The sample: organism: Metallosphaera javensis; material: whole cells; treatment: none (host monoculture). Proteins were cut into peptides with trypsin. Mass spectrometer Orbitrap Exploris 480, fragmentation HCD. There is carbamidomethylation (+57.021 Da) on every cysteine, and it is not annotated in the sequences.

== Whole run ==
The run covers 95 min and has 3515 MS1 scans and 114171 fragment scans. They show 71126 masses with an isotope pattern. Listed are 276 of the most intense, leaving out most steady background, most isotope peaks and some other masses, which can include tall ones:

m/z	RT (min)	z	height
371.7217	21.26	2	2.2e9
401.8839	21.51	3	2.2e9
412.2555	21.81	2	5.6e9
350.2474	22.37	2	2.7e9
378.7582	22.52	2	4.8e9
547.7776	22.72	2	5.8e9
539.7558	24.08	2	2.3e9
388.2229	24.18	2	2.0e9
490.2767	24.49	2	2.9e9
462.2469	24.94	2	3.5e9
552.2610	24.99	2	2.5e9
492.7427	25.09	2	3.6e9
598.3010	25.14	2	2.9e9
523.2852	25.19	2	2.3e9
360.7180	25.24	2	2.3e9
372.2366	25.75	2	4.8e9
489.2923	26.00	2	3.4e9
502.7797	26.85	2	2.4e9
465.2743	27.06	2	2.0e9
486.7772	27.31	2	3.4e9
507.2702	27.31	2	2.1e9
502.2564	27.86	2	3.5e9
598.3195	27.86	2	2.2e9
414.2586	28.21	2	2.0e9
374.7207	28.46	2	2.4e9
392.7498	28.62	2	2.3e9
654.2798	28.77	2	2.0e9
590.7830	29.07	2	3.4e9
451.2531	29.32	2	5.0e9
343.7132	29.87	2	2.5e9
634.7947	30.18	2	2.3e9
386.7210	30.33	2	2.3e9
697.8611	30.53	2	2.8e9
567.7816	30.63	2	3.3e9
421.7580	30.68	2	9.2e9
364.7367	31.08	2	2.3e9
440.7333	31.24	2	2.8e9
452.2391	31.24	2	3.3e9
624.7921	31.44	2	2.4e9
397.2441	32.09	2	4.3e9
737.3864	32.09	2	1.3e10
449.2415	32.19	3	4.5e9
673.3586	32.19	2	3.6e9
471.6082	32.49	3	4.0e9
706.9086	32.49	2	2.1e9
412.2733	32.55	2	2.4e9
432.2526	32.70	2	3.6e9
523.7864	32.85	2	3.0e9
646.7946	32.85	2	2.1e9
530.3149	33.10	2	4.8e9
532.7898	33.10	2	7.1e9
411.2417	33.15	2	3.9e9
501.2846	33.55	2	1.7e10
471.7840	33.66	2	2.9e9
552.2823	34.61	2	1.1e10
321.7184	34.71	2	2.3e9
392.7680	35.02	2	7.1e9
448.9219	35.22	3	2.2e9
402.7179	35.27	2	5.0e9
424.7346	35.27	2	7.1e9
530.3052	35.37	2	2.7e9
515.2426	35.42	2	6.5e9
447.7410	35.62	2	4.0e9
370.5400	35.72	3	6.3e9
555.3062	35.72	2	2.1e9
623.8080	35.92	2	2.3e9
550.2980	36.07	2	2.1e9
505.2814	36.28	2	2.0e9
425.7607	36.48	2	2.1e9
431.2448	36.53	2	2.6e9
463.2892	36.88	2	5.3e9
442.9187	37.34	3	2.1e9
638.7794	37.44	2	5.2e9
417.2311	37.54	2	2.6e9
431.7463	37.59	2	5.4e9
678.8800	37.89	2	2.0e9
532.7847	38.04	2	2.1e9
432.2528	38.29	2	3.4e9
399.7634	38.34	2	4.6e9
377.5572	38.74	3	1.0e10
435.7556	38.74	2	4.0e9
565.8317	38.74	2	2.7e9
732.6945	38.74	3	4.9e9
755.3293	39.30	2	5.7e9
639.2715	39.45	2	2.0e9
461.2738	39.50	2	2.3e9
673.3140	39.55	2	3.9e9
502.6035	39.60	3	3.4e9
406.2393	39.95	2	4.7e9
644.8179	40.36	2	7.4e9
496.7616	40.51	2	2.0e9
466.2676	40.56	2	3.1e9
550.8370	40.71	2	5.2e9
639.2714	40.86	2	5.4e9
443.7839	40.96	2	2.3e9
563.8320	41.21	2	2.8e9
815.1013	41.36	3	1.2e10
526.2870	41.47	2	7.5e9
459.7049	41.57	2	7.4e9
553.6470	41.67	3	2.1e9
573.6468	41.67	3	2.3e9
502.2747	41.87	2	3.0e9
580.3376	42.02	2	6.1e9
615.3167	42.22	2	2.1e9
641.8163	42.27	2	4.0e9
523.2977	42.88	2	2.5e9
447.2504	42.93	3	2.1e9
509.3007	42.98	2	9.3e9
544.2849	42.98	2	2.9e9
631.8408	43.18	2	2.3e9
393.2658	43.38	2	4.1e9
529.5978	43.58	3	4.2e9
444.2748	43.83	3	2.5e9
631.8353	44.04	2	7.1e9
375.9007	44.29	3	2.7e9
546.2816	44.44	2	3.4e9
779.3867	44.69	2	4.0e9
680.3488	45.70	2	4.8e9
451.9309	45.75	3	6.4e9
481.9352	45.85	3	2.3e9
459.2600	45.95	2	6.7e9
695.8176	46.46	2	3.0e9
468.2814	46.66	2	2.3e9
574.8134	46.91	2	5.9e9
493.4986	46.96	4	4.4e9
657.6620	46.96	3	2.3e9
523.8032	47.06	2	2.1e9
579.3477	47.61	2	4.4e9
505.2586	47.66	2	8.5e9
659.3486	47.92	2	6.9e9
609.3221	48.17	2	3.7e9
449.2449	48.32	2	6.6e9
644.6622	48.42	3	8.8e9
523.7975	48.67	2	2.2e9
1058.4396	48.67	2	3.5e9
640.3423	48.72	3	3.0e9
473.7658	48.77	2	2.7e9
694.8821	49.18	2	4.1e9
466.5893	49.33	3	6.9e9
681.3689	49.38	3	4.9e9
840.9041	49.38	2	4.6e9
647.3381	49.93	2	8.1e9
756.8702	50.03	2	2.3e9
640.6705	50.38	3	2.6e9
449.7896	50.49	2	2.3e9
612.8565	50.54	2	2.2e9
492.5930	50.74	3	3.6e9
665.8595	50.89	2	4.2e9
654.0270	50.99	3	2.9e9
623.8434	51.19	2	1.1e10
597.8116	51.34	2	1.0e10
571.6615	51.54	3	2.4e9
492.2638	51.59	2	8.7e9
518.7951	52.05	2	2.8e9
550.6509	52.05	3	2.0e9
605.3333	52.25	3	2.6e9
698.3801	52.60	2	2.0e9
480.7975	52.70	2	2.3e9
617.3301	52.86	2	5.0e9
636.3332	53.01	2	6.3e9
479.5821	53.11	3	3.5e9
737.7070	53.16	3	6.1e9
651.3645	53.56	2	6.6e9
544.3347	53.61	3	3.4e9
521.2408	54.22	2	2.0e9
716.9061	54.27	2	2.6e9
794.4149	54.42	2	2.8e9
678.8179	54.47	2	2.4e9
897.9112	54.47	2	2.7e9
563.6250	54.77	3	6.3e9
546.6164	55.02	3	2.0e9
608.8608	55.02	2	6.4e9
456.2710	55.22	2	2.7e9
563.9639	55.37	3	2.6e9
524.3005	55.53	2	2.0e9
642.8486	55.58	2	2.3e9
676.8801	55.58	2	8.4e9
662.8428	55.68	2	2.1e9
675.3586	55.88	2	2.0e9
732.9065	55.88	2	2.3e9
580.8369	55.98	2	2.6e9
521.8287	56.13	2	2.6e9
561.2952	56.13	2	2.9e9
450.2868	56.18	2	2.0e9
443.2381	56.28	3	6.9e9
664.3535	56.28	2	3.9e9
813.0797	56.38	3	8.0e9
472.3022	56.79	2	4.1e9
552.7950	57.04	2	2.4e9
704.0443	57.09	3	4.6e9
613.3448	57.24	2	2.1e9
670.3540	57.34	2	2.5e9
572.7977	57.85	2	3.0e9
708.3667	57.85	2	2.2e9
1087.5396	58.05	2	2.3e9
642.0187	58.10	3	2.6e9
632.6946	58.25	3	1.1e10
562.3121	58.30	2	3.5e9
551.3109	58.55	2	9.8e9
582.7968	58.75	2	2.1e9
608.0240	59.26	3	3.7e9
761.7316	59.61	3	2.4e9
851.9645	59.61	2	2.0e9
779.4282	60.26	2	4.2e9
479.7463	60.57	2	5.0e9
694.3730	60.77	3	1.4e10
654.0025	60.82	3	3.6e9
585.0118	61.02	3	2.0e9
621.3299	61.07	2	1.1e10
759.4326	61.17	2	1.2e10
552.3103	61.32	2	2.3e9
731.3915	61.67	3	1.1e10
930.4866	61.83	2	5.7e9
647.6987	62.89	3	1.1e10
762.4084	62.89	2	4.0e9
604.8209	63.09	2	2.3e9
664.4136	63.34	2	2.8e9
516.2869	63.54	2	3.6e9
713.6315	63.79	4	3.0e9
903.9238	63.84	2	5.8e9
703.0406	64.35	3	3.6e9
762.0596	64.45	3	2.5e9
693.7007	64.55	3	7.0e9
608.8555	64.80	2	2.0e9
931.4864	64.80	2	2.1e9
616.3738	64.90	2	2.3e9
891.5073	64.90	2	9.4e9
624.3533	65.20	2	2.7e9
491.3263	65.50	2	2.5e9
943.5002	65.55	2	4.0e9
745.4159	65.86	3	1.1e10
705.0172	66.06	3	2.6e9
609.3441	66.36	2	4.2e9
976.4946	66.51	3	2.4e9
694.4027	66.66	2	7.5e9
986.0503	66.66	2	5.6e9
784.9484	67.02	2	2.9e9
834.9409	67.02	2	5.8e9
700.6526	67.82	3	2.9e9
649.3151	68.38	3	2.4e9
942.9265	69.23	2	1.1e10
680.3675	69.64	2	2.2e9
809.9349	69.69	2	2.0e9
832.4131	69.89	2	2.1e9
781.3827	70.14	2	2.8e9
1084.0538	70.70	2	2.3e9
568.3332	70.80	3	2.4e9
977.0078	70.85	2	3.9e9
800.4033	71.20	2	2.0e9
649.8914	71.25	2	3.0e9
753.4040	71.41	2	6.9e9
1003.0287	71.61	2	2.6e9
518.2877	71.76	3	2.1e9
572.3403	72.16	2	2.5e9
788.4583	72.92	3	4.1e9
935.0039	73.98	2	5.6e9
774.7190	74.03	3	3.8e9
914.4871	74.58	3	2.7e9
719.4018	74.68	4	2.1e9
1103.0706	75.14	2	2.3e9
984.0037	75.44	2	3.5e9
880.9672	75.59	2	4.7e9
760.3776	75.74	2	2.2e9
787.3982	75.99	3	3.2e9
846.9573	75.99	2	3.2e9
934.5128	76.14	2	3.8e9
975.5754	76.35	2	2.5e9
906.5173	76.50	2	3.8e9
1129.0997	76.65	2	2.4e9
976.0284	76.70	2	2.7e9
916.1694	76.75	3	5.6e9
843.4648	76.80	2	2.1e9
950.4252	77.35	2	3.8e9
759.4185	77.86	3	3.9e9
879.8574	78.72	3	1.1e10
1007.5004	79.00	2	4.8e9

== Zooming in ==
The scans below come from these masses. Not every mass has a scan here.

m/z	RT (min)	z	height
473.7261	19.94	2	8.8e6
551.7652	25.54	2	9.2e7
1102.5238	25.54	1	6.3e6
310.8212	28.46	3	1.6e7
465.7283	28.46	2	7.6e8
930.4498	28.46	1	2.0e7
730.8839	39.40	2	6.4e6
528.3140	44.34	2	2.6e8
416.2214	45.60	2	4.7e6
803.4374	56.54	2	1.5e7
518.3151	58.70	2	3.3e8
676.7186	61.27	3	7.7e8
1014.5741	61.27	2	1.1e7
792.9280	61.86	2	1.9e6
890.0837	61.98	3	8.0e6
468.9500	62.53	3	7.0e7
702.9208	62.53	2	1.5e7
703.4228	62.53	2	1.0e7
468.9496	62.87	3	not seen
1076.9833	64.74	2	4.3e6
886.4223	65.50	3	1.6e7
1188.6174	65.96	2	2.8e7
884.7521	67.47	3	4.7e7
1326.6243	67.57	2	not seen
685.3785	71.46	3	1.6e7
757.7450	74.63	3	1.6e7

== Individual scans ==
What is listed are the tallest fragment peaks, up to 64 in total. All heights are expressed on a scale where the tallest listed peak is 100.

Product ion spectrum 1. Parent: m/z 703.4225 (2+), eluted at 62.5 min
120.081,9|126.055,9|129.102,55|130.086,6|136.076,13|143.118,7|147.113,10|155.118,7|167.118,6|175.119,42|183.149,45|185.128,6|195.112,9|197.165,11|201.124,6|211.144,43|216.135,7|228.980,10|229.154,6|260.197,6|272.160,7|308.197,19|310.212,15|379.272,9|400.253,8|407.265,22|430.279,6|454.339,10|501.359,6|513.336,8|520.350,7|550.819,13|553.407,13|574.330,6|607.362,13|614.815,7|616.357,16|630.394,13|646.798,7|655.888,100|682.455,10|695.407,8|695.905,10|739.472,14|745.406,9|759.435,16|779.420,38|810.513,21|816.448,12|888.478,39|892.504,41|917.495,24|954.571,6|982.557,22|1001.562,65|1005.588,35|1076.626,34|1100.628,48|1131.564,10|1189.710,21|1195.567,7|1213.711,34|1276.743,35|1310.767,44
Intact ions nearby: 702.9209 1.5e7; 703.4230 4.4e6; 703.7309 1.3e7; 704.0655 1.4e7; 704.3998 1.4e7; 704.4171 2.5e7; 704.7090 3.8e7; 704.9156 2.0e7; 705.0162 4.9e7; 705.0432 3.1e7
Peak labels: 175.12 is y1 | 430.28 is y4 | 616.36 is y5 | 779.42 is y6 | 892.50 is y7 | 1005.59 is y8 | 1076.63 is y9 | 1189.71 is y10 | 1276.74 is y11 | 216.14 is b2 | 400.25 is b4 | 513.34 is b5 | 272.16 is int SLA | 136.08 is imm(Y)
Proposed sequence: KSLALLYWALAR at M+1
ID confidence: near certain

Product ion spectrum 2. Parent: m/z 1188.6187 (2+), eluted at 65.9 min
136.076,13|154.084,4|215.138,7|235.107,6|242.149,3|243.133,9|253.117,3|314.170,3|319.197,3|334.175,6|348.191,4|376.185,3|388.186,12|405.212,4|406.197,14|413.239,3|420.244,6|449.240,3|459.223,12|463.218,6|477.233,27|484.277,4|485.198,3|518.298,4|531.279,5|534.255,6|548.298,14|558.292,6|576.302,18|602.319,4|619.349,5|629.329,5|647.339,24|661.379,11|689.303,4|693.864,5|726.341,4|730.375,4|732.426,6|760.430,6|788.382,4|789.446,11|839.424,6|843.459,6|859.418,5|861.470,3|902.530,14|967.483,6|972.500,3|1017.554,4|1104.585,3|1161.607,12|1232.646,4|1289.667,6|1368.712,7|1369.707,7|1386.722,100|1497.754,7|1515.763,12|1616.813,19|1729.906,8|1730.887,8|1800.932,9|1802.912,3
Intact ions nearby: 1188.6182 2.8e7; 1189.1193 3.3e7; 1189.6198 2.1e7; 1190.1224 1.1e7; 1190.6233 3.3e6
Peak labels: 319.20 is y3 | 420.24 is y4 | 548.30 is y5 | 732.43 is y7 | 789.45 is y8 | 902.53 is y9 | 1017.55 is y10 | 1104.59 is y11 | 1161.61 is y12 | 1232.65 is y13 | 1289.67 is y14 | 1386.72 is y15 | 693.86 is y15²⁺ | 1515.76 is y16 | 1616.81 is y17 | 1729.91 is y18 | 1800.93 is y19 | 243.13 is b2 | 406.20 is b3 | 477.23 is b4 | 576.30 is b5 | 647.34 is b6 | 760.43 is b7 | 861.47 is b8 | 531.28 is y5-NH3 | 1368.71 is y15-H2O | 1369.71 is y15-NH3 | 1497.75 is y16-H2O | 388.19 is b3-H2O | 459.22 is b4-H2O | 558.29 is b5-H2O | 629.33 is b6-H2O | 843.46 is b8-H2O | 972.50 is b9-H2O | 215.14 is a2 | 449.24 is a4 | 619.35 is a6 | 235.11 is int YA | 242.15 is int LQ | 334.18 is int YAV | 348.19 is int IYA | 405.21 is int YAVA | 485.20 is int PGAGSD | 136.08 is imm(Y)
Proposed sequence: EIYAVALTEPGAGSDLGALQTTAK
ID confidence: near certain

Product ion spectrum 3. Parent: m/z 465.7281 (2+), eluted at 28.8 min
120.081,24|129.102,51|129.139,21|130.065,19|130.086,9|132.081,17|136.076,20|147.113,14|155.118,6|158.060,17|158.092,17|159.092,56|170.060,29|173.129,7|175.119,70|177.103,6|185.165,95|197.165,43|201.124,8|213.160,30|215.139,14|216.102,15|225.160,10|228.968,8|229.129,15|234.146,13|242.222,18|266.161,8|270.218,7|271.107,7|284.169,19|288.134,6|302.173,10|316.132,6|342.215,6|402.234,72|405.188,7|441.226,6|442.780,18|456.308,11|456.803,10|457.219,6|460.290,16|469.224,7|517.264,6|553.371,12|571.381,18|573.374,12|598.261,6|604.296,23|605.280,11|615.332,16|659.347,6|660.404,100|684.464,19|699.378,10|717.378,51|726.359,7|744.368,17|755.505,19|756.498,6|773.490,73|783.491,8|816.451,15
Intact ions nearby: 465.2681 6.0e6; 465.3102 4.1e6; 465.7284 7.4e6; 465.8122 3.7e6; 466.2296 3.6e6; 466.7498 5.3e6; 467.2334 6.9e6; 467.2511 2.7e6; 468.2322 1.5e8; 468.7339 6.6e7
Peak labels: 147.11 is y1 | 284.17 is y2 | 615.33 is y5 | 744.37 is y6 | 316.13 is b2 | 129.10 is y1-H2O | 130.09 is y1-NH3 | 266.16 is y2-H2O | 726.36 is y6-H2O | 288.13 is a2 | 457.22 is precursor-NH3²⁺ | 159.09 is imm(W)
Proposed sequence: WEMSLHK
ID confidence: very likely
Likely interfering peptide: IVISDPASK, charge 2, m/z 465.27; its peaks: 213.16 is b2 | 234.15 is y2 | 402.23 is y4 | 517.26 is y5 | 604.30 is y6 | 717.38 is y7 | 816.45 is y8

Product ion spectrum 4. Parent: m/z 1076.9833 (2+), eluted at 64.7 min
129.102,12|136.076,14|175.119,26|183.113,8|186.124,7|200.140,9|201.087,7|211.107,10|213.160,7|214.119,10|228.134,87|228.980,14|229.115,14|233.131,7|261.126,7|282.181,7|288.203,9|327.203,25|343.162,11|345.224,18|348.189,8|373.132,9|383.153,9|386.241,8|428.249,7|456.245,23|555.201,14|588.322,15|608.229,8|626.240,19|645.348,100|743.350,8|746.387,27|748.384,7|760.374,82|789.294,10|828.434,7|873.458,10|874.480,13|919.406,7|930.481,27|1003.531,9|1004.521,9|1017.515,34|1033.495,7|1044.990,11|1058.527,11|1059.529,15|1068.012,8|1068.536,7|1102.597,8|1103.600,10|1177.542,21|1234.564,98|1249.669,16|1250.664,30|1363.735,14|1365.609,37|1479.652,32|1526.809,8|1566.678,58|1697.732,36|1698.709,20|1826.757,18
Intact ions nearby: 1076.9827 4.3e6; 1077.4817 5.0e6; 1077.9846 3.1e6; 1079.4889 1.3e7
Peak labels: 175.12 is y1 | 288.20 is y2 | 345.22 is y3 | 588.32 is y5 | 645.35 is y6 | 760.37 is y7 | 873.46 is y8 | 930.48 is y9 | 1017.52 is y10 | 1177.54 is y11 | 1234.56 is y12 | 1365.61 is y13 | 1479.65 is y14 | 1566.68 is y15 | 1697.73 is y16 | 1826.76 is y17 | 228.13 is b2 | 327.20 is b3 | 456.25 is b4 | 919.41 is b8 | 743.35 is y7-NH3 | 211.11 is b2-NH3 | 200.14 is a2 | 428.25 is a4 | 186.12 is int NV-CO | 214.12 is int NV | 343.16 is int NVE
Proposed sequence: LNVEMSNMGCSGIDGGWGLR
ID confidence: near certain

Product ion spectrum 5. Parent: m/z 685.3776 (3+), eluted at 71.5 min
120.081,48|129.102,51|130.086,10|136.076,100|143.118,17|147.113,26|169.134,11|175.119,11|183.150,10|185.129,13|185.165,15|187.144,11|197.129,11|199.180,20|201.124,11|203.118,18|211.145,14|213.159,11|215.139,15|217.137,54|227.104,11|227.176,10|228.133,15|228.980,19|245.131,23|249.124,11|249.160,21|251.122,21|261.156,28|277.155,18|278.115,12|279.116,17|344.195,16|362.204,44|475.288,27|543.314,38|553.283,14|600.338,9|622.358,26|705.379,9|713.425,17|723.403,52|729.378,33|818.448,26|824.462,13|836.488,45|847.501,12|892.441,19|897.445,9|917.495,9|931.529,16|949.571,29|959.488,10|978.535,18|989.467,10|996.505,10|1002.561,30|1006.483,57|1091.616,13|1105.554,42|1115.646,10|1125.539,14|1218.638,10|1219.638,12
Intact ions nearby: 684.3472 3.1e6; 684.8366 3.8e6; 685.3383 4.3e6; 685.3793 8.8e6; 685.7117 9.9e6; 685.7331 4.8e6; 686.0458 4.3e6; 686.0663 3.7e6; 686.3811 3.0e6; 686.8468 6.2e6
Peak labels: 147.11 is y1 | 261.16 is y2 | 723.40 is y6 | 362.20 is y6²⁺ | 836.49 is y7 | 949.57 is y8 | 475.29 is y8²⁺ | 600.34 is b5 | 1006.48 is b8 | 1105.55 is b9 | 553.28 is b9²⁺ | 1218.64 is b10 | 129.10 is y1-H2O | 130.09 is y1-NH3 | 989.47 is b8-NH3 | 136.08 is imm(Y) | 1219.64 is b10 M+1
Proposed sequence: K[Methyl]LSEQDYQVLLSYLVNK
ID confidence: long shot
Also possible: KLSE[Methyl]QDYQVLLSYLVNK (long shot)

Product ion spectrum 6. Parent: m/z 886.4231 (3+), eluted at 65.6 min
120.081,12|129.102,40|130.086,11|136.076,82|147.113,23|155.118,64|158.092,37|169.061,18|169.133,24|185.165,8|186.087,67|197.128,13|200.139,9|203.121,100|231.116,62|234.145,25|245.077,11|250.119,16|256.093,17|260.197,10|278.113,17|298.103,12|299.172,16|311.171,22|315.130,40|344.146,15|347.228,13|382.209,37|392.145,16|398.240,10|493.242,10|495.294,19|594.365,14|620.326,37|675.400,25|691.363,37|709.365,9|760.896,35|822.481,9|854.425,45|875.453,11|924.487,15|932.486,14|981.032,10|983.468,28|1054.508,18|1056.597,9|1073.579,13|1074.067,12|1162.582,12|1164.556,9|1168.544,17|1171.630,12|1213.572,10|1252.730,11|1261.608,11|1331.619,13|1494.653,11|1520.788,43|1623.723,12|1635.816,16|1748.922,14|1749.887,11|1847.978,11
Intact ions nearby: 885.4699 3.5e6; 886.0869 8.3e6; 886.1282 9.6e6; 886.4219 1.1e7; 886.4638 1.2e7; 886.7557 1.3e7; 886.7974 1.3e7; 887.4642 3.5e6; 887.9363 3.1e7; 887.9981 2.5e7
Peak labels: 147.11 is y1 | 234.15 is y2 | 347.23 is y3 | 620.33 is y6 | 691.36 is y7 | 854.43 is y8 | 983.47 is y9 | 1054.51 is y10 | 1168.54 is y11 | 1331.62 is y12 | 1623.72 is y14 | 1213.57 is y21²⁺ | 231.12 is b2 | 1162.58 is b10 | 129.10 is y1-H2O | 130.09 is y1-NH3 | 203.12 is a2 | 315.13 is int NAE | 344.15 is int VDE | 392.15 is int DEF | 120.08 is imm(F) | 136.08 is imm(Y)
Proposed sequence: VMVDEFLAKEYYNAEYAGSEISK at M+1
ID confidence: near certain

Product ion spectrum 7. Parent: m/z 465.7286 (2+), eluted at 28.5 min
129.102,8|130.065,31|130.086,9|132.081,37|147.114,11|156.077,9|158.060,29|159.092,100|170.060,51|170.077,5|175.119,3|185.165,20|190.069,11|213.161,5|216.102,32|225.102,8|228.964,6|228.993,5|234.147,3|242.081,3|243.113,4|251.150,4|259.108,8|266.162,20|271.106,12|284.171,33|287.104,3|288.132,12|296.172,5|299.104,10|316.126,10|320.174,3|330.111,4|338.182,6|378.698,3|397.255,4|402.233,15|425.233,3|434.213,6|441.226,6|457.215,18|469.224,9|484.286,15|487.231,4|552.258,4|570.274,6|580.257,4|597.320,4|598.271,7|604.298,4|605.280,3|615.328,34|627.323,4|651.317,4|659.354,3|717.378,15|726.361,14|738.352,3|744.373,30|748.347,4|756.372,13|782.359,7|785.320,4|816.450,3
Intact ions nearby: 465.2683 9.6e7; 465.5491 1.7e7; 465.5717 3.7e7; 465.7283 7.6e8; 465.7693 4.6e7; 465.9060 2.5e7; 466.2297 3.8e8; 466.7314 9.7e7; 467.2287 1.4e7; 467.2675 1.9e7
The same precursor as scan 3 and at about the same time. The peaks in common include scan 3's b2, y1, y2, y5 and y6.
Peak labels: 147.11 is y1 | 284.17 is y2 | 397.26 is y3 | 484.29 is y4 | 615.33 is y5 | 744.37 is y6 | 316.13 is b2 | 129.10 is y1-H2O | 130.09 is y1-NH3 | 266.16 is y2-H2O | 597.32 is y5-H2O | 726.36 is y6-H2O | 288.13 is a2 | 457.22 is precursor-NH3²⁺ | 320.17 is int SLH-H2O | 338.18 is int SLH | 469.22 is int MSLH | 159.09 is imm(W)
Proposed sequence: WEMSLHK
ID confidence: near certain

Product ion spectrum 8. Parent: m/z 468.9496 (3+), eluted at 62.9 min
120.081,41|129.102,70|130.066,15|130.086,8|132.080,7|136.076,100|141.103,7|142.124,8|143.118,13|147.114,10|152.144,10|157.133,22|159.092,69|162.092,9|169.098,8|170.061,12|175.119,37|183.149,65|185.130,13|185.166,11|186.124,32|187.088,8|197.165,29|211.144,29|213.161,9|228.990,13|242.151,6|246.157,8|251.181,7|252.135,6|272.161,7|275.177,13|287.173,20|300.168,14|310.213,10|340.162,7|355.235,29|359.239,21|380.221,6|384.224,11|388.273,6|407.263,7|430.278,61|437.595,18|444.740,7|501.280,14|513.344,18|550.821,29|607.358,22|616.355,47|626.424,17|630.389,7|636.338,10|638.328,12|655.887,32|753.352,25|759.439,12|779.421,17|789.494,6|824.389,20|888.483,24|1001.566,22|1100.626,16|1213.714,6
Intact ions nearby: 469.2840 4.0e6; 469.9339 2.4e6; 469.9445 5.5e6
Peak labels: 175.12 is y1 | 246.16 is y2 | 359.24 is y3 | 430.28 is y4 | 616.36 is y5 | 779.42 is y6 | 513.34 is b5 | 626.42 is b6 | 789.49 is b7 | 300.17 is y5-NH3²⁺ | 1213.71 is b11-NH3 | 607.36 is b11-NH3²⁺ | 272.16 is int SLA | 136.08 is imm(Y) | 159.09 is imm(W)
Proposed sequence: KSLALLYWALAR
ID confidence: near certain

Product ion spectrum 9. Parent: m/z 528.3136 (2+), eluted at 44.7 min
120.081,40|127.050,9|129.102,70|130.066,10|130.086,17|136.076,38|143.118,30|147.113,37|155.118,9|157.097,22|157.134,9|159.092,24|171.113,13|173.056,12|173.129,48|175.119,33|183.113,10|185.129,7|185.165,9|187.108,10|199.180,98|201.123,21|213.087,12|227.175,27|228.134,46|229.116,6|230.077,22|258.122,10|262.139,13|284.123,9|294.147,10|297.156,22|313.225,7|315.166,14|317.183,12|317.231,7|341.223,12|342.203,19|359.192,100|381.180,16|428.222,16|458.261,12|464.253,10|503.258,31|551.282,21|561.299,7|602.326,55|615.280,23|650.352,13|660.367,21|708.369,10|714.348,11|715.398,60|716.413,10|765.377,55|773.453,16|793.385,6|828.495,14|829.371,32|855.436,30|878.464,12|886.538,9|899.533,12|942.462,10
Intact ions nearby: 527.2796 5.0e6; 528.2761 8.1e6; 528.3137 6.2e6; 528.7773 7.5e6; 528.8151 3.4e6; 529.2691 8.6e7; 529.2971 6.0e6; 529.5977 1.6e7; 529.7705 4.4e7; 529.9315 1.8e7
Peak labels: 175.12 is y1 | 503.26 is y5 | 602.33 is y6 | 828.50 is y8 | 899.53 is y9 | 157.10 is b2 | 228.13 is b3 | 428.22 is y4-H2O | 129.10 is a2
Proposed sequence: GVALIVGGVDR
ID confidence: near certain

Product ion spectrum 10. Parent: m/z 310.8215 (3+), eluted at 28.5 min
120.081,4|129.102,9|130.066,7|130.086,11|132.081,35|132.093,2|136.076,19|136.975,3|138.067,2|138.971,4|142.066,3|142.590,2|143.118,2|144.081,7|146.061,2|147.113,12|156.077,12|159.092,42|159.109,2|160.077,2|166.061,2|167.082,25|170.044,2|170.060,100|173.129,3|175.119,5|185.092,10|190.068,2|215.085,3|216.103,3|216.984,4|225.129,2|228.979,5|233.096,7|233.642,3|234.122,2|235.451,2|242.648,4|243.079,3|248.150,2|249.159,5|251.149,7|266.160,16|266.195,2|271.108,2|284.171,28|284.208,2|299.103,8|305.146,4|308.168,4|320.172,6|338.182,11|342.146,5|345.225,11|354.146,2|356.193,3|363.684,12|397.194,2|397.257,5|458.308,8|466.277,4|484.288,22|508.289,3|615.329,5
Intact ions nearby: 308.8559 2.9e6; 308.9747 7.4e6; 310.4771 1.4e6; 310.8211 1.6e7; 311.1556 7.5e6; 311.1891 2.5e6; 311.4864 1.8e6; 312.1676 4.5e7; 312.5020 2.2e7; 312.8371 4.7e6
Same neutral mass as scan 7, in a different charge state and at about the same time. The peaks in common include scan 7's y1, y2, y3, y4 and y5.
Peak labels: 147.11 is y1 | 284.17 is y2 | 142.59 is y2²⁺ | 397.26 is y3 | 484.29 is y4 | 242.65 is y4²⁺ | 615.33 is y5 | 308.17 is y5²⁺ | 129.10 is y1-H2O | 130.09 is y1-NH3 | 266.16 is y2-H2O | 466.28 is y4-H2O | 233.64 is y4-H2O²⁺ | 363.68 is y6-H2O²⁺ | 305.15 is precursor-NH3³⁺ | 320.17 is int SLH-H2O | 338.18 is int SLH | 159.09 is imm(W)
Proposed sequence: WEMSLHK
ID confidence: near certain

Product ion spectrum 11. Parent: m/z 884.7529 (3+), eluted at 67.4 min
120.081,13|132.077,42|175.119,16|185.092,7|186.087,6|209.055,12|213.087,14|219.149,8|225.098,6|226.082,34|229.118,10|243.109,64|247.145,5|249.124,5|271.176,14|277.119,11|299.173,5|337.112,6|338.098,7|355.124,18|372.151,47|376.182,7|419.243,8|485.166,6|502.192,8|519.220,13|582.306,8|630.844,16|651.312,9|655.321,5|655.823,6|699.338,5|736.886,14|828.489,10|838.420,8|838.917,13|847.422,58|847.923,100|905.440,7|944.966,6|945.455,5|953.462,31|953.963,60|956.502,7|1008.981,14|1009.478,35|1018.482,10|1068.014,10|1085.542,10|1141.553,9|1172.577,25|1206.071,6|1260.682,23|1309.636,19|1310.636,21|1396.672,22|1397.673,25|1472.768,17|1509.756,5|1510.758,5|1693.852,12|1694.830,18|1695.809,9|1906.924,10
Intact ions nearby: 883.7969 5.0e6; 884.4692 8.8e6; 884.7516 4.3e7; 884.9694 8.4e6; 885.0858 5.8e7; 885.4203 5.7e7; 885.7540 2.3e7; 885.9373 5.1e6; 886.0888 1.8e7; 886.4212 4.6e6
Peak labels: 175.12 is y1 | 419.24 is y3 | 582.31 is y4 | 956.50 is y7 | 1085.54 is y8 | 1172.58 is y9 | 1309.64 is y10 | 655.32 is y10²⁺ | 1396.67 is y11 | 1509.76 is y12 | 847.42 is y14²⁺ | 953.46 is y16²⁺ | 243.11 is b2 | 372.15 is b3 | 519.22 is b4 | 271.18 is y2-NH3 | 838.42 is y14-H2O²⁺ | 1008.98 is y17-H2O²⁺ | 1009.48 is y17-NH3²⁺ | 225.10 is b2-H2O | 226.08 is b2-NH3 | 355.12 is b3-NH3 | 502.19 is b4-NH3 | 185.09 is int PS | 213.09 is int PD | 219.15 is int FV-CO | 229.12 is int VE | 247.15 is int FV | 249.12 is int EF-CO | 277.12 is int EF | 120.08 is imm(F) | 655.82 is y10²⁺ M+1 | 838.92 is y14-H2O²⁺ M+1 | 847.92 is y14²⁺ M+1 | 953.96 is y16²⁺ M+1 | 1310.64 is y10 M+1 | 1397.67 is y11 M+1 | 1510.76 is y12 M+1
Proposed sequence: NQEFVEPDPSLSHSENFLYMIR
ID confidence: near certain

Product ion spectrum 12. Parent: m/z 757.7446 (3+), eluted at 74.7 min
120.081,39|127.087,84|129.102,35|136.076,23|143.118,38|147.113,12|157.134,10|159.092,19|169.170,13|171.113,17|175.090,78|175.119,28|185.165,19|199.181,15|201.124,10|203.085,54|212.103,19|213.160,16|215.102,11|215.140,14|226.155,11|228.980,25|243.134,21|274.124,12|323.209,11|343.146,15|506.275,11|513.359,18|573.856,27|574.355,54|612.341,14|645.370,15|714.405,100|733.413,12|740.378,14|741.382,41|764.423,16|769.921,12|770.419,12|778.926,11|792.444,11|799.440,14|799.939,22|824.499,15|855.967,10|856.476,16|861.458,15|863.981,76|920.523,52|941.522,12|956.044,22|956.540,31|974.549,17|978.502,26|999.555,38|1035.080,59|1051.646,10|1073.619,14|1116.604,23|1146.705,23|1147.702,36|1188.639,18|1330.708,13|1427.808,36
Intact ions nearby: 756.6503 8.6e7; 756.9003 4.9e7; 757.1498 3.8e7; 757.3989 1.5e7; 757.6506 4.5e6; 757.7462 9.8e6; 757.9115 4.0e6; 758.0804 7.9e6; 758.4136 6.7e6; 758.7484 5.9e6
Peak labels: 175.12 is y1 | 506.28 is y4 | 733.41 is y6 | 861.46 is y7 | 974.55 is y8 | 1073.62 is y9 | 1427.81 is y12 | 714.41 is y12²⁺ | 778.93 is y13²⁺ | 863.98 is y15²⁺ | 920.52 is y16²⁺ | 956.04 is y17²⁺ | 999.56 is y18²⁺ | 1035.08 is y19²⁺ | 203.09 is b2 | 274.12 is b3 | 769.92 is b15²⁺ | 956.54 is y8-H2O | 770.42 is y13-NH3²⁺ | 343.15 is b4-H2O | 175.09 is a2 | 143.12 is int LG-CO | 171.11 is int LG | 185.17 is int VL-CO | 201.12 is int SI | 213.16 is int VL | 215.14 is int LE-CO | 226.16 is int PK | 243.13 is int LE
Proposed sequence: AMASALGLEPKEVLQNIMSIR
ID confidence: near certain

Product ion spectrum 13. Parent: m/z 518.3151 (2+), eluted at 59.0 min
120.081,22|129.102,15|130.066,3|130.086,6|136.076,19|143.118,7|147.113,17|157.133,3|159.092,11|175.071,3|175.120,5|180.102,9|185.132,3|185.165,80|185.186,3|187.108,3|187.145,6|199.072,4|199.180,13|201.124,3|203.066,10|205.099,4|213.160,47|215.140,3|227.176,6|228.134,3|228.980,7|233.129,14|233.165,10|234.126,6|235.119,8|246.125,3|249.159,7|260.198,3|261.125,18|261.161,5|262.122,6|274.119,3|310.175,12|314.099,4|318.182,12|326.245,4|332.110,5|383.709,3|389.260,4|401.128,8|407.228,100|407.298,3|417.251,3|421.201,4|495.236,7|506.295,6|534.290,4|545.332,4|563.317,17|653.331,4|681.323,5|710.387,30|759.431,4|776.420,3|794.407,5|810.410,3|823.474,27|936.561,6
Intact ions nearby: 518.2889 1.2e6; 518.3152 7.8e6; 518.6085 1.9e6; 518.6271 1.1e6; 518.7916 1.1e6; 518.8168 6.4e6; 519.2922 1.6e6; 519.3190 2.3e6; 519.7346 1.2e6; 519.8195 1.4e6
Peak labels: 147.11 is y1 | 310.18 is y2 | 407.23 is y3 | 506.30 is y4 | 563.32 is y5 | 710.39 is y6 | 823.47 is y7 | 936.56 is y8 | 213.16 is b2 | 326.25 is b3 | 129.10 is y1-H2O | 130.09 is y1-NH3 | 185.17 is a2 | 199.18 is int LL-CO | 205.10 is int FG | 227.18 is int LL | 233.13 is int PY-CO | 233.17 is int LF-CO | 261.13 is int PY | 261.16 is int LF | 318.18 is int LFG | 417.25 is int LFGV | 120.08 is imm(F) | 136.08 is imm(Y)
Proposed sequence: VLLFGVPYK
ID confidence: near certain

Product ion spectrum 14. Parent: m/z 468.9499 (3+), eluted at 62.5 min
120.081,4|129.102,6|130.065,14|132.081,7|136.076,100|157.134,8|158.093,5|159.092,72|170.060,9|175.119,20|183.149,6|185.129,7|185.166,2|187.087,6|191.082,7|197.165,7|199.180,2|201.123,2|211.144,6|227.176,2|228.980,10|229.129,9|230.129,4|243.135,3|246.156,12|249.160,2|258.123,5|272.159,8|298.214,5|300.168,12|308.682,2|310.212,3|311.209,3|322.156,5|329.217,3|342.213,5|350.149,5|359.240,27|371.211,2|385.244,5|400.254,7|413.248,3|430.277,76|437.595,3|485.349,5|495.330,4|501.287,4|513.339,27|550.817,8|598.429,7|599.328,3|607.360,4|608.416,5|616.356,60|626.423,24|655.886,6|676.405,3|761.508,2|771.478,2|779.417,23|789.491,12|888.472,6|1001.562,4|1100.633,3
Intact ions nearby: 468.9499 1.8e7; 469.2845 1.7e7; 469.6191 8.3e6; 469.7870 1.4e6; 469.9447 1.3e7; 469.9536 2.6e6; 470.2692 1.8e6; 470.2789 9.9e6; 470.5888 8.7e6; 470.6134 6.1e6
The same precursor as scan 8 and at about the same time. The peaks in common include that scan's b6, b7, y1, y2, y3, y4, y5 and y6.
Peak labels: 175.12 is y1 | 246.16 is y2 | 359.24 is y3 | 430.28 is y4 | 616.36 is y5 | 308.68 is y5²⁺ | 779.42 is y6 | 329.22 is b3 | 400.25 is b4 | 513.34 is b5 | 626.42 is b6 | 789.49 is b7 | 158.09 is y1-NH3 | 229.13 is y2-NH3 | 342.21 is y3-NH3 | 413.25 is y4-NH3 | 599.33 is y5-NH3 | 300.17 is y5-NH3²⁺ | 311.21 is b3-H2O | 495.33 is b5-H2O | 608.42 is b6-H2O | 771.48 is b7-H2O | 598.43 is a6 | 157.13 is int LA-CO | 185.13 is int LA | 199.18 is int LL-CO | 201.12 is int SL | 227.18 is int LL | 230.13 is int WA-CO | 258.12 is int WA | 272.16 is int SLA | 298.21 is int LAL | 322.16 is int YW-CO | 350.15 is int YW | 371.21 is int WAL | 385.24 is int SLAL | 136.08 is imm(Y) | 159.09 is imm(W)
Proposed sequence: KSLALLYWALAR
ID confidence: near certain

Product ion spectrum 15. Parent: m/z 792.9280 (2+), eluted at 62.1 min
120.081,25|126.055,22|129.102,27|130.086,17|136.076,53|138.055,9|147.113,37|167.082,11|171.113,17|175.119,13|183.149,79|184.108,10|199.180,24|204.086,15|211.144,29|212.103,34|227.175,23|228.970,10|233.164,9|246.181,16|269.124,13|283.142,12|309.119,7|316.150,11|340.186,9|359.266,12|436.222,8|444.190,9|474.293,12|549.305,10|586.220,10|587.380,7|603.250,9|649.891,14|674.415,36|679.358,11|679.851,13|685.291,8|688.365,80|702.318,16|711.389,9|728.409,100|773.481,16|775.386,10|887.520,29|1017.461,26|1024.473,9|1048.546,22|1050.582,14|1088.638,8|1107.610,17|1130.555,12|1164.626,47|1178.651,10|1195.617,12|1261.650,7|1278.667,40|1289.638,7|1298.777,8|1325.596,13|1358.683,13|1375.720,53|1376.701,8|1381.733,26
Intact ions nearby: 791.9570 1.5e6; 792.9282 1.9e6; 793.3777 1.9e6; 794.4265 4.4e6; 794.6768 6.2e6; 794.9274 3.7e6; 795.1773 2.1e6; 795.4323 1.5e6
Peak labels: 147.11 is y1 | 436.22 is y4 | 549.31 is y5 | 1048.55 is y11 | 1195.62 is y12 | 1358.68 is y13 | 679.85 is y13²⁺ | 227.18 is b2 | 129.10 is y1-H2O | 130.09 is y1-NH3 | 199.18 is a2 | 120.08 is imm(F) | 136.08 is imm(Y)
Proposed sequence: LLYFGGSQAVIGTMK
ID confidence: very likely

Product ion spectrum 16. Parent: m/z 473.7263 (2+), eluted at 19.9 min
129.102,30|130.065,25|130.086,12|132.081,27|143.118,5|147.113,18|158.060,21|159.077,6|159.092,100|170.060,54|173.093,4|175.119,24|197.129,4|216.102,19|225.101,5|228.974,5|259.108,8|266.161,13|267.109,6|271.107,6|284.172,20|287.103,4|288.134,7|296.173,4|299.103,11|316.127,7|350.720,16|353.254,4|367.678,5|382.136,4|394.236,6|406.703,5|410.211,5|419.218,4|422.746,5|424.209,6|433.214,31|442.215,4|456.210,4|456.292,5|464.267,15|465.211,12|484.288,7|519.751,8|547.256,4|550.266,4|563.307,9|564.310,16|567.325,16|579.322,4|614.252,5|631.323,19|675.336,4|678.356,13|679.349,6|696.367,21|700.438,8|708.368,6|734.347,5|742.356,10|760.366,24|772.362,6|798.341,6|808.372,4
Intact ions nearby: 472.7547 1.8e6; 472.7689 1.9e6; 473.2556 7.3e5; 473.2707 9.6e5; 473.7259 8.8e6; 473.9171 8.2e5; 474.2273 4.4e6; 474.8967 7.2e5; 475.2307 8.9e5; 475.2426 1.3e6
Against scan 10, this peptide measures about 16.00 Da heavier. The peaks in common include that scan's y1, y2 and y4. Moved by the same mass: that scan's y5 to 631.32.
Peak labels: 147.11 is y1 | 284.17 is y2 | 484.29 is y4 | 631.32 is y5 | 760.37 is y6 | 316.13 is b2 | 129.10 is y1-H2O | 130.09 is y1-NH3 | 266.16 is y2-H2O | 567.33 is y5-CH4SO | 696.37 is y6-CH4SO | 742.36 is y6-H2O | 288.13 is a2 | 465.21 is precursor-NH3²⁺ | 159.09 is imm(W)
Proposed sequence: WEM[Oxidation]SLHK
ID confidence: near certain

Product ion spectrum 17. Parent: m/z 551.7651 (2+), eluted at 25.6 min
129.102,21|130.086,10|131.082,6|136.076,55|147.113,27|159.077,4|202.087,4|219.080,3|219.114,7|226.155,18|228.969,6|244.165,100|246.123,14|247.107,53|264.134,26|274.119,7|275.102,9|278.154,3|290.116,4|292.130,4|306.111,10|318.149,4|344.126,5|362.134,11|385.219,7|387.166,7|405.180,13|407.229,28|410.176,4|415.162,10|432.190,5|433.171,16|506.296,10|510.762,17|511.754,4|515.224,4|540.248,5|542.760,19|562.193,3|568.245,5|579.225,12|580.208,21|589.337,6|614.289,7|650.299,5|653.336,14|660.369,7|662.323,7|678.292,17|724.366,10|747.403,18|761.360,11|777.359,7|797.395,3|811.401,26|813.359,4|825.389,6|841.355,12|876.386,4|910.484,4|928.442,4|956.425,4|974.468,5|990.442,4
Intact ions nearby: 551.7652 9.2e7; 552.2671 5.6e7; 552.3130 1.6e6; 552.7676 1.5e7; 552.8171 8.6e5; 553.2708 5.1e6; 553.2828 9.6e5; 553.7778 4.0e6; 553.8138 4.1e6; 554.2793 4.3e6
Peak labels: 147.11 is y1 | 244.17 is y2 | 407.23 is y3 | 506.30 is y4 | 653.34 is y5 | 724.37 is y6 | 811.40 is y7 | 974.47 is y8 | 292.13 is b2 | 956.43 is b8 | 129.10 is y1-H2O | 130.09 is y1-NH3 | 226.16 is y2-H2O | 589.34 is y5-CH4SO | 660.37 is y6-CH4SO | 747.40 is y7-CH4SO | 274.12 is b2-H2O | 275.10 is b2-NH3 | 362.13 is b3-NH3 | 432.19 is b4-H2O | 433.17 is b4-NH3 | 579.23 is b5-H2O | 580.21 is b5-NH3 | 678.29 is b6-H2O | 841.36 is b7-H2O | 264.13 is a2 | 542.76 is precursor-H2O²⁺ | 131.08 is int SA-CO | 159.08 is int SA | 219.08 is int AM[Oxidation] | 306.11 is int SAM[Oxidation] | 318.15 is int AM[Oxidation]V | 405.18 is int SAM[Oxidation]V | 410.18 is int M[Oxidation]VY | 136.08 is imm(Y)
Proposed sequence: QYSAM[Oxidation]VYPK
ID confidence: near certain

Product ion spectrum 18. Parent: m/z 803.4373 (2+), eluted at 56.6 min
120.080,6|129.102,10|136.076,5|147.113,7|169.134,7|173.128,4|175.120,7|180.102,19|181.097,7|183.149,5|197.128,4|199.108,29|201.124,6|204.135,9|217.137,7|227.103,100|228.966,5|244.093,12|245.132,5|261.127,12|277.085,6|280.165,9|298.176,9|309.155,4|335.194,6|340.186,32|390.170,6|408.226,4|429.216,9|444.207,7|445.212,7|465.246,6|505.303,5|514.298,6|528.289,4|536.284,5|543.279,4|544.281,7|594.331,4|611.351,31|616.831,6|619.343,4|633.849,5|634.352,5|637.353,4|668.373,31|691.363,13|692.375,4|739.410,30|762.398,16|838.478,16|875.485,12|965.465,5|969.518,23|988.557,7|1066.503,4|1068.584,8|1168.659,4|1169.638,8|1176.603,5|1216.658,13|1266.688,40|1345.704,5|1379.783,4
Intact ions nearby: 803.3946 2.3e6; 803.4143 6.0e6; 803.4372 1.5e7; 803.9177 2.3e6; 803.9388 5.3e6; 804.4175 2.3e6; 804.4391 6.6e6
Peak labels: 147.11 is y1 | 204.14 is y2 | 514.30 is y5 | 611.35 is y6 | 668.37 is y7 | 739.41 is y8 | 838.48 is y9 | 969.52 is y10 | 1068.58 is y11 | 1169.64 is y12 | 1266.69 is y13 | 633.85 is y13²⁺ | 1379.78 is y14 | 227.10 is b2 | 340.19 is b3 | 637.35 is b6 | 129.10 is y1-H2O | 619.34 is b6-H2O | 199.11 is a2 | 173.13 is int TV-CO | 201.12 is int TV | 280.17 is int PTV-H2O | 298.18 is int PTV | 309.16 is int PPN | 408.23 is int PPNV | 429.22 is int PTVM | 465.25 is int PPNVG | 634.35 is y13²⁺ M+1
Proposed sequence: PELPTVMVAGPPNVGK
ID confidence: near certain

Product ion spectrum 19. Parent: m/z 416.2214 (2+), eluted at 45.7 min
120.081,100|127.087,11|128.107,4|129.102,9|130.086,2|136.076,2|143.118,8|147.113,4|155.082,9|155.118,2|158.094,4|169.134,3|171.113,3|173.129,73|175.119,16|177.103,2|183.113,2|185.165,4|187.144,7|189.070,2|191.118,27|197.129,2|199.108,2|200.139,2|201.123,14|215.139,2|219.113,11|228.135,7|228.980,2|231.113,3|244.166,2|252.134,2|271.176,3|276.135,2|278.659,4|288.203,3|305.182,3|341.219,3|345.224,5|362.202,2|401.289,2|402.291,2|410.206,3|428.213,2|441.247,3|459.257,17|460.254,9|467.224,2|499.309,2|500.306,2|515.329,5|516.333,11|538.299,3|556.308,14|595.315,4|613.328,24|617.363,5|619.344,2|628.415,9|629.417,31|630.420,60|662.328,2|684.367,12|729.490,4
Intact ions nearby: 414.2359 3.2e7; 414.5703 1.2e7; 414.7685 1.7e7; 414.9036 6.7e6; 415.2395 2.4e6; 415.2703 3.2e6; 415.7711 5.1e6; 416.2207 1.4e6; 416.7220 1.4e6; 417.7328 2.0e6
Peak labels: 147.11 is y1 | 305.18 is y3 | 362.20 is y4 | 459.26 is y5 | 556.31 is y6 | 278.66 is y6²⁺ | 613.33 is y7 | 684.37 is y8 | 219.11 is b2 | 276.14 is b3 | 129.10 is y1-H2O | 130.09 is y1-NH3 | 441.25 is y5-H2O | 538.30 is y6-H2O | 595.32 is y7-H2O | 191.12 is a2 | 252.13 is int GPP | 410.21 is int PPGTG | 120.08 is imm(F)
Proposed sequence: FAGPPGTGK
ID confidence: near certain

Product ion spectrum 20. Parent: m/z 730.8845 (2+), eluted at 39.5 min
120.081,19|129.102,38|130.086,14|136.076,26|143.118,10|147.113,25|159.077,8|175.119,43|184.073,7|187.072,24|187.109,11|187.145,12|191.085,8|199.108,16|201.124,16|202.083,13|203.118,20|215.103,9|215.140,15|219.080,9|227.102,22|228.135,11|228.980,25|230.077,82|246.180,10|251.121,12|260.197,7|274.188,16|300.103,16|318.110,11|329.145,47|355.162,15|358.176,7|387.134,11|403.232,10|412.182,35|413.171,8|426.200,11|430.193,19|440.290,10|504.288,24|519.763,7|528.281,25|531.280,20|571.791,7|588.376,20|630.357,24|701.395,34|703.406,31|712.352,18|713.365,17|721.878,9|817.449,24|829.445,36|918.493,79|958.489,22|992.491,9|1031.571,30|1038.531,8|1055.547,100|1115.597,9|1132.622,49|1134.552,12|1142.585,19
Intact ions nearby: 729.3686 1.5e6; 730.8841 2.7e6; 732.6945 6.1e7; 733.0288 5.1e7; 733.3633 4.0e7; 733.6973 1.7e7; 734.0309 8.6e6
Peak labels: 147.11 is y1 | 246.18 is y2 | 588.38 is y6 | 703.41 is y7 | 817.45 is y8 | 918.49 is y9 | 1031.57 is y10 | 1132.62 is y11 | 230.08 is b2 | 329.15 is b3 | 430.19 is b4 | 129.10 is y1-H2O | 130.09 is y1-NH3 | 1115.60 is y11-NH3 | 412.18 is b4-H2O | 413.17 is b4-NH3 | 202.08 is a2 | 721.88 is precursor-H2O²⁺
Proposed sequence: NDVTITNDGATIVK
ID confidence: near certain

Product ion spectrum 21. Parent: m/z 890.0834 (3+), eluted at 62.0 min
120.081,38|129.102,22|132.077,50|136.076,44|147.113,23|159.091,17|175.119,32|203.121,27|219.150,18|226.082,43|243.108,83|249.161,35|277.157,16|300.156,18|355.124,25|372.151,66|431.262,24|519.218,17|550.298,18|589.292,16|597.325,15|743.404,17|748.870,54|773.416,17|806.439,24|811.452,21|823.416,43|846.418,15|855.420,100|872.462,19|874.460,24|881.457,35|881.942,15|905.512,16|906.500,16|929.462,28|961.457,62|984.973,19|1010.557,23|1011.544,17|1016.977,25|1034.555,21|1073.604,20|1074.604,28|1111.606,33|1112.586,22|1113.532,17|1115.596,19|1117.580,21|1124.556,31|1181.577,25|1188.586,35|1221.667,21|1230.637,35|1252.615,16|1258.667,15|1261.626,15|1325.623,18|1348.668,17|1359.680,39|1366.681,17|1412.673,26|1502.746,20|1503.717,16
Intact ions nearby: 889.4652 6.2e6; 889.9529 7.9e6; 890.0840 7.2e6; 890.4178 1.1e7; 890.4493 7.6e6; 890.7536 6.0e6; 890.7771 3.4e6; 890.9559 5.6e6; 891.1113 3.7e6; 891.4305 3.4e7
Relative to scan 11, this peptide measures about 15.99 Da heavier. The peaks in common include that scan's b2, b3, b4 and y1. Moved by the same mass, divided by the ion's charge: that scan's y10 to 1325.62, y11 to 1412.67, y14²⁺ to 855.42, y16²⁺ to 961.46.
Peak labels: 175.12 is y1 | 1325.62 is y10 | 1412.67 is y11 | 855.42 is y14²⁺ | 961.46 is y16²⁺ | 243.11 is b2 | 372.15 is b3 | 519.22 is b4 | 1261.63 is y10-CH4SO | 1348.67 is y11-CH4SO | 823.42 is y14-CH4SO²⁺ | 846.42 is y14-H2O²⁺ | 929.46 is y16-CH4SO²⁺ | 1016.98 is y17-H2O²⁺ | 226.08 is b2-NH3 | 355.12 is b3-NH3 | 120.08 is imm(F) | 136.08 is imm(Y)
Proposed sequence: NQEFVEPDPSLSHSENFLYM[Oxidation]IR
ID confidence: very likely
Likely interfering peptide: ELGLNAM[Oxidation]EVEFVQGVK, charge 2, m/z 889.95; its peaks: 147.11 is y1 | 300.16 is b3 | 431.26 is y4 | 806.44 is y7 | 905.51 is y8 | 1034.56 is y9 | 1252.62 is y11

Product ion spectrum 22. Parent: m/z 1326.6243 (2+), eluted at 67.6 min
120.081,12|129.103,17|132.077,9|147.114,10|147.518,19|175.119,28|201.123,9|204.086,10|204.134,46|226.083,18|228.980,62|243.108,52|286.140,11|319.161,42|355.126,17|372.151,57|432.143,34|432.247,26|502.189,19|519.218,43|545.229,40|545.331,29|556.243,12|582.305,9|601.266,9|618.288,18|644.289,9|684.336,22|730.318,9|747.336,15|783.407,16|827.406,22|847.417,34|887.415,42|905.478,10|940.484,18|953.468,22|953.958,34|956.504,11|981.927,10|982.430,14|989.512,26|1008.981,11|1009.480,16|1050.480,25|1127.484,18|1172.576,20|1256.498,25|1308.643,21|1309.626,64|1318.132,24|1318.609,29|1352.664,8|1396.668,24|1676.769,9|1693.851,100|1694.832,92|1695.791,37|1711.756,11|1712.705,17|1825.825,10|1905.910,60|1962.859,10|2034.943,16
The same neutral mass as scan 11, at another charge and at about the same time. The peaks in common include scan 11's y1, y4, y7, y9, y10, y11, y14²⁺ and y16²⁺.
Peak labels: 175.12 is y1 | 582.31 is y4 | 956.50 is y7 | 1172.58 is y9 | 1309.63 is y10 | 1396.67 is y11 | 1693.85 is y14 | 847.42 is y14²⁺ | 1905.91 is y16 | 953.47 is y16²⁺ | 2034.94 is y17 | 243.11 is b2 | 372.15 is b3 | 519.22 is b4 | 618.29 is b5 | 747.34 is b6 | 1008.98 is y17-H2O²⁺ | 1009.48 is y17-NH3²⁺ | 226.08 is b2-NH3 | 355.13 is b3-NH3 | 502.19 is b4-NH3 | 601.27 is b5-NH3 | 201.12 is int SL | 120.08 is imm(F)
Proposed sequence: NQEFVEPDPSLSHSENFLYMIR
ID confidence: near certain

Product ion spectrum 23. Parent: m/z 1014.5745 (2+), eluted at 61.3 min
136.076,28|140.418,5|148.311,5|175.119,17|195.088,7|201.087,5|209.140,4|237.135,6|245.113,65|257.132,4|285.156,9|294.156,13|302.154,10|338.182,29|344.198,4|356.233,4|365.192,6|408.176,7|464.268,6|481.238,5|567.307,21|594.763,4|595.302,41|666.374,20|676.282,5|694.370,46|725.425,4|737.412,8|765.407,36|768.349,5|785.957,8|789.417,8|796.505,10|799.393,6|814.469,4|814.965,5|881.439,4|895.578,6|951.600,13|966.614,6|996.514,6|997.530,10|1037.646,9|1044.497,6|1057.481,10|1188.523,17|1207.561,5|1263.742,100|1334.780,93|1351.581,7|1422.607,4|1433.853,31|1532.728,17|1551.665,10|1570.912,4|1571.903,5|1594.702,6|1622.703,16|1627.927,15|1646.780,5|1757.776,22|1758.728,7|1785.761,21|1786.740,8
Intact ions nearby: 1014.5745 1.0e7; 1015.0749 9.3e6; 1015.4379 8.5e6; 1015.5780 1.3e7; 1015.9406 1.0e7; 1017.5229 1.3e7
Peak labels: 175.12 is y1 | 796.51 is y8 | 895.58 is y9 | 966.61 is y10 | 1037.65 is y11 | 1263.74 is y13 | 1334.78 is y14 | 1433.85 is y15 | 1570.91 is y16 | 785.96 is y16²⁺ | 1627.93 is y17 | 814.47 is y17²⁺ | 302.15 is b3 | 595.30 is b6 | 694.37 is b7 | 765.41 is b8 | 567.31 is a6 | 666.37 is a7 | 737.41 is a8 | 195.09 is int GH | 201.09 is int EA | 209.14 is int HV-CO | 237.14 is int HV | 285.16 is int AVGG | 294.16 is int VGH | 344.20 is int LMV | 365.19 is int GHVA | 814.97 is y17²⁺ M+1 | 1571.90 is y16 M+1
Proposed sequence: GLMVGHVAPEAAVGGPIALIR
ID confidence: near certain
Likely interfering peptide: GIREDLDEEMYAEAYPE, charge 2, m/z 1015.44; its peaks: 245.11 is y2 | 408.18 is y3 | 799.39 is b7 | 1057.48 is b9 | 1188.52 is b10 | 1351.58 is b11 | 1551.67 is b13 | 1622.70 is b14 | 1785.76 is b15

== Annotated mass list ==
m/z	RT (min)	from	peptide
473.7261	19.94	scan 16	WEM[Oxidation]SLHK
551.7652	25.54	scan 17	QYSAM[Oxidation]VYPK
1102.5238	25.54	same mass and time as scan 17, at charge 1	QYSAM[Oxidation]VYPK
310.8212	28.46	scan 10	WEMSLHK
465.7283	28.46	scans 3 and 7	WEMSLHK
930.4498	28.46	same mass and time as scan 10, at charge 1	WEMSLHK
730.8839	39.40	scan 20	NDVTITNDGATIVK
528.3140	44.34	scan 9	GVALIVGGVDR
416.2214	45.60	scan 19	FAGPPGTGK
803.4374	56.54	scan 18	PELPTVMVAGPPNVGK
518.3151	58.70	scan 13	VLLFGVPYK
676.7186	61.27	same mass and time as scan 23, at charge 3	GLMVGHVAPEAAVGGPIALIR
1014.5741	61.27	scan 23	GLMVGHVAPEAAVGGPIALIR
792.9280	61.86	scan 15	LLYFGGSQAVIGTMK
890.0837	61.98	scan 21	NQEFVEPDPSLSHSENFLYM[Oxidation]IR
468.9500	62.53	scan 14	KSLALLYWALAR
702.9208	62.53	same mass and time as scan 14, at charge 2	KSLALLYWALAR
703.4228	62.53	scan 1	KSLALLYWALAR at M+1
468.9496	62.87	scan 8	KSLALLYWALAR
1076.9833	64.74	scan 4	LNVEMSNMGCSGIDGGWGLR
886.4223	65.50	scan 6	VMVDEFLAKEYYNAEYAGSEISK at M+1
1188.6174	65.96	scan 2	EIYAVALTEPGAGSDLGALQTTAK
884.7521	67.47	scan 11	NQEFVEPDPSLSHSENFLYMIR
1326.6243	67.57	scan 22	NQEFVEPDPSLSHSENFLYMIR
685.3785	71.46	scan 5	K[Methyl]LSEQDYQVLLSYLVNK (only a guess)
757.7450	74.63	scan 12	AMASALGLEPKEVLQNIMSIR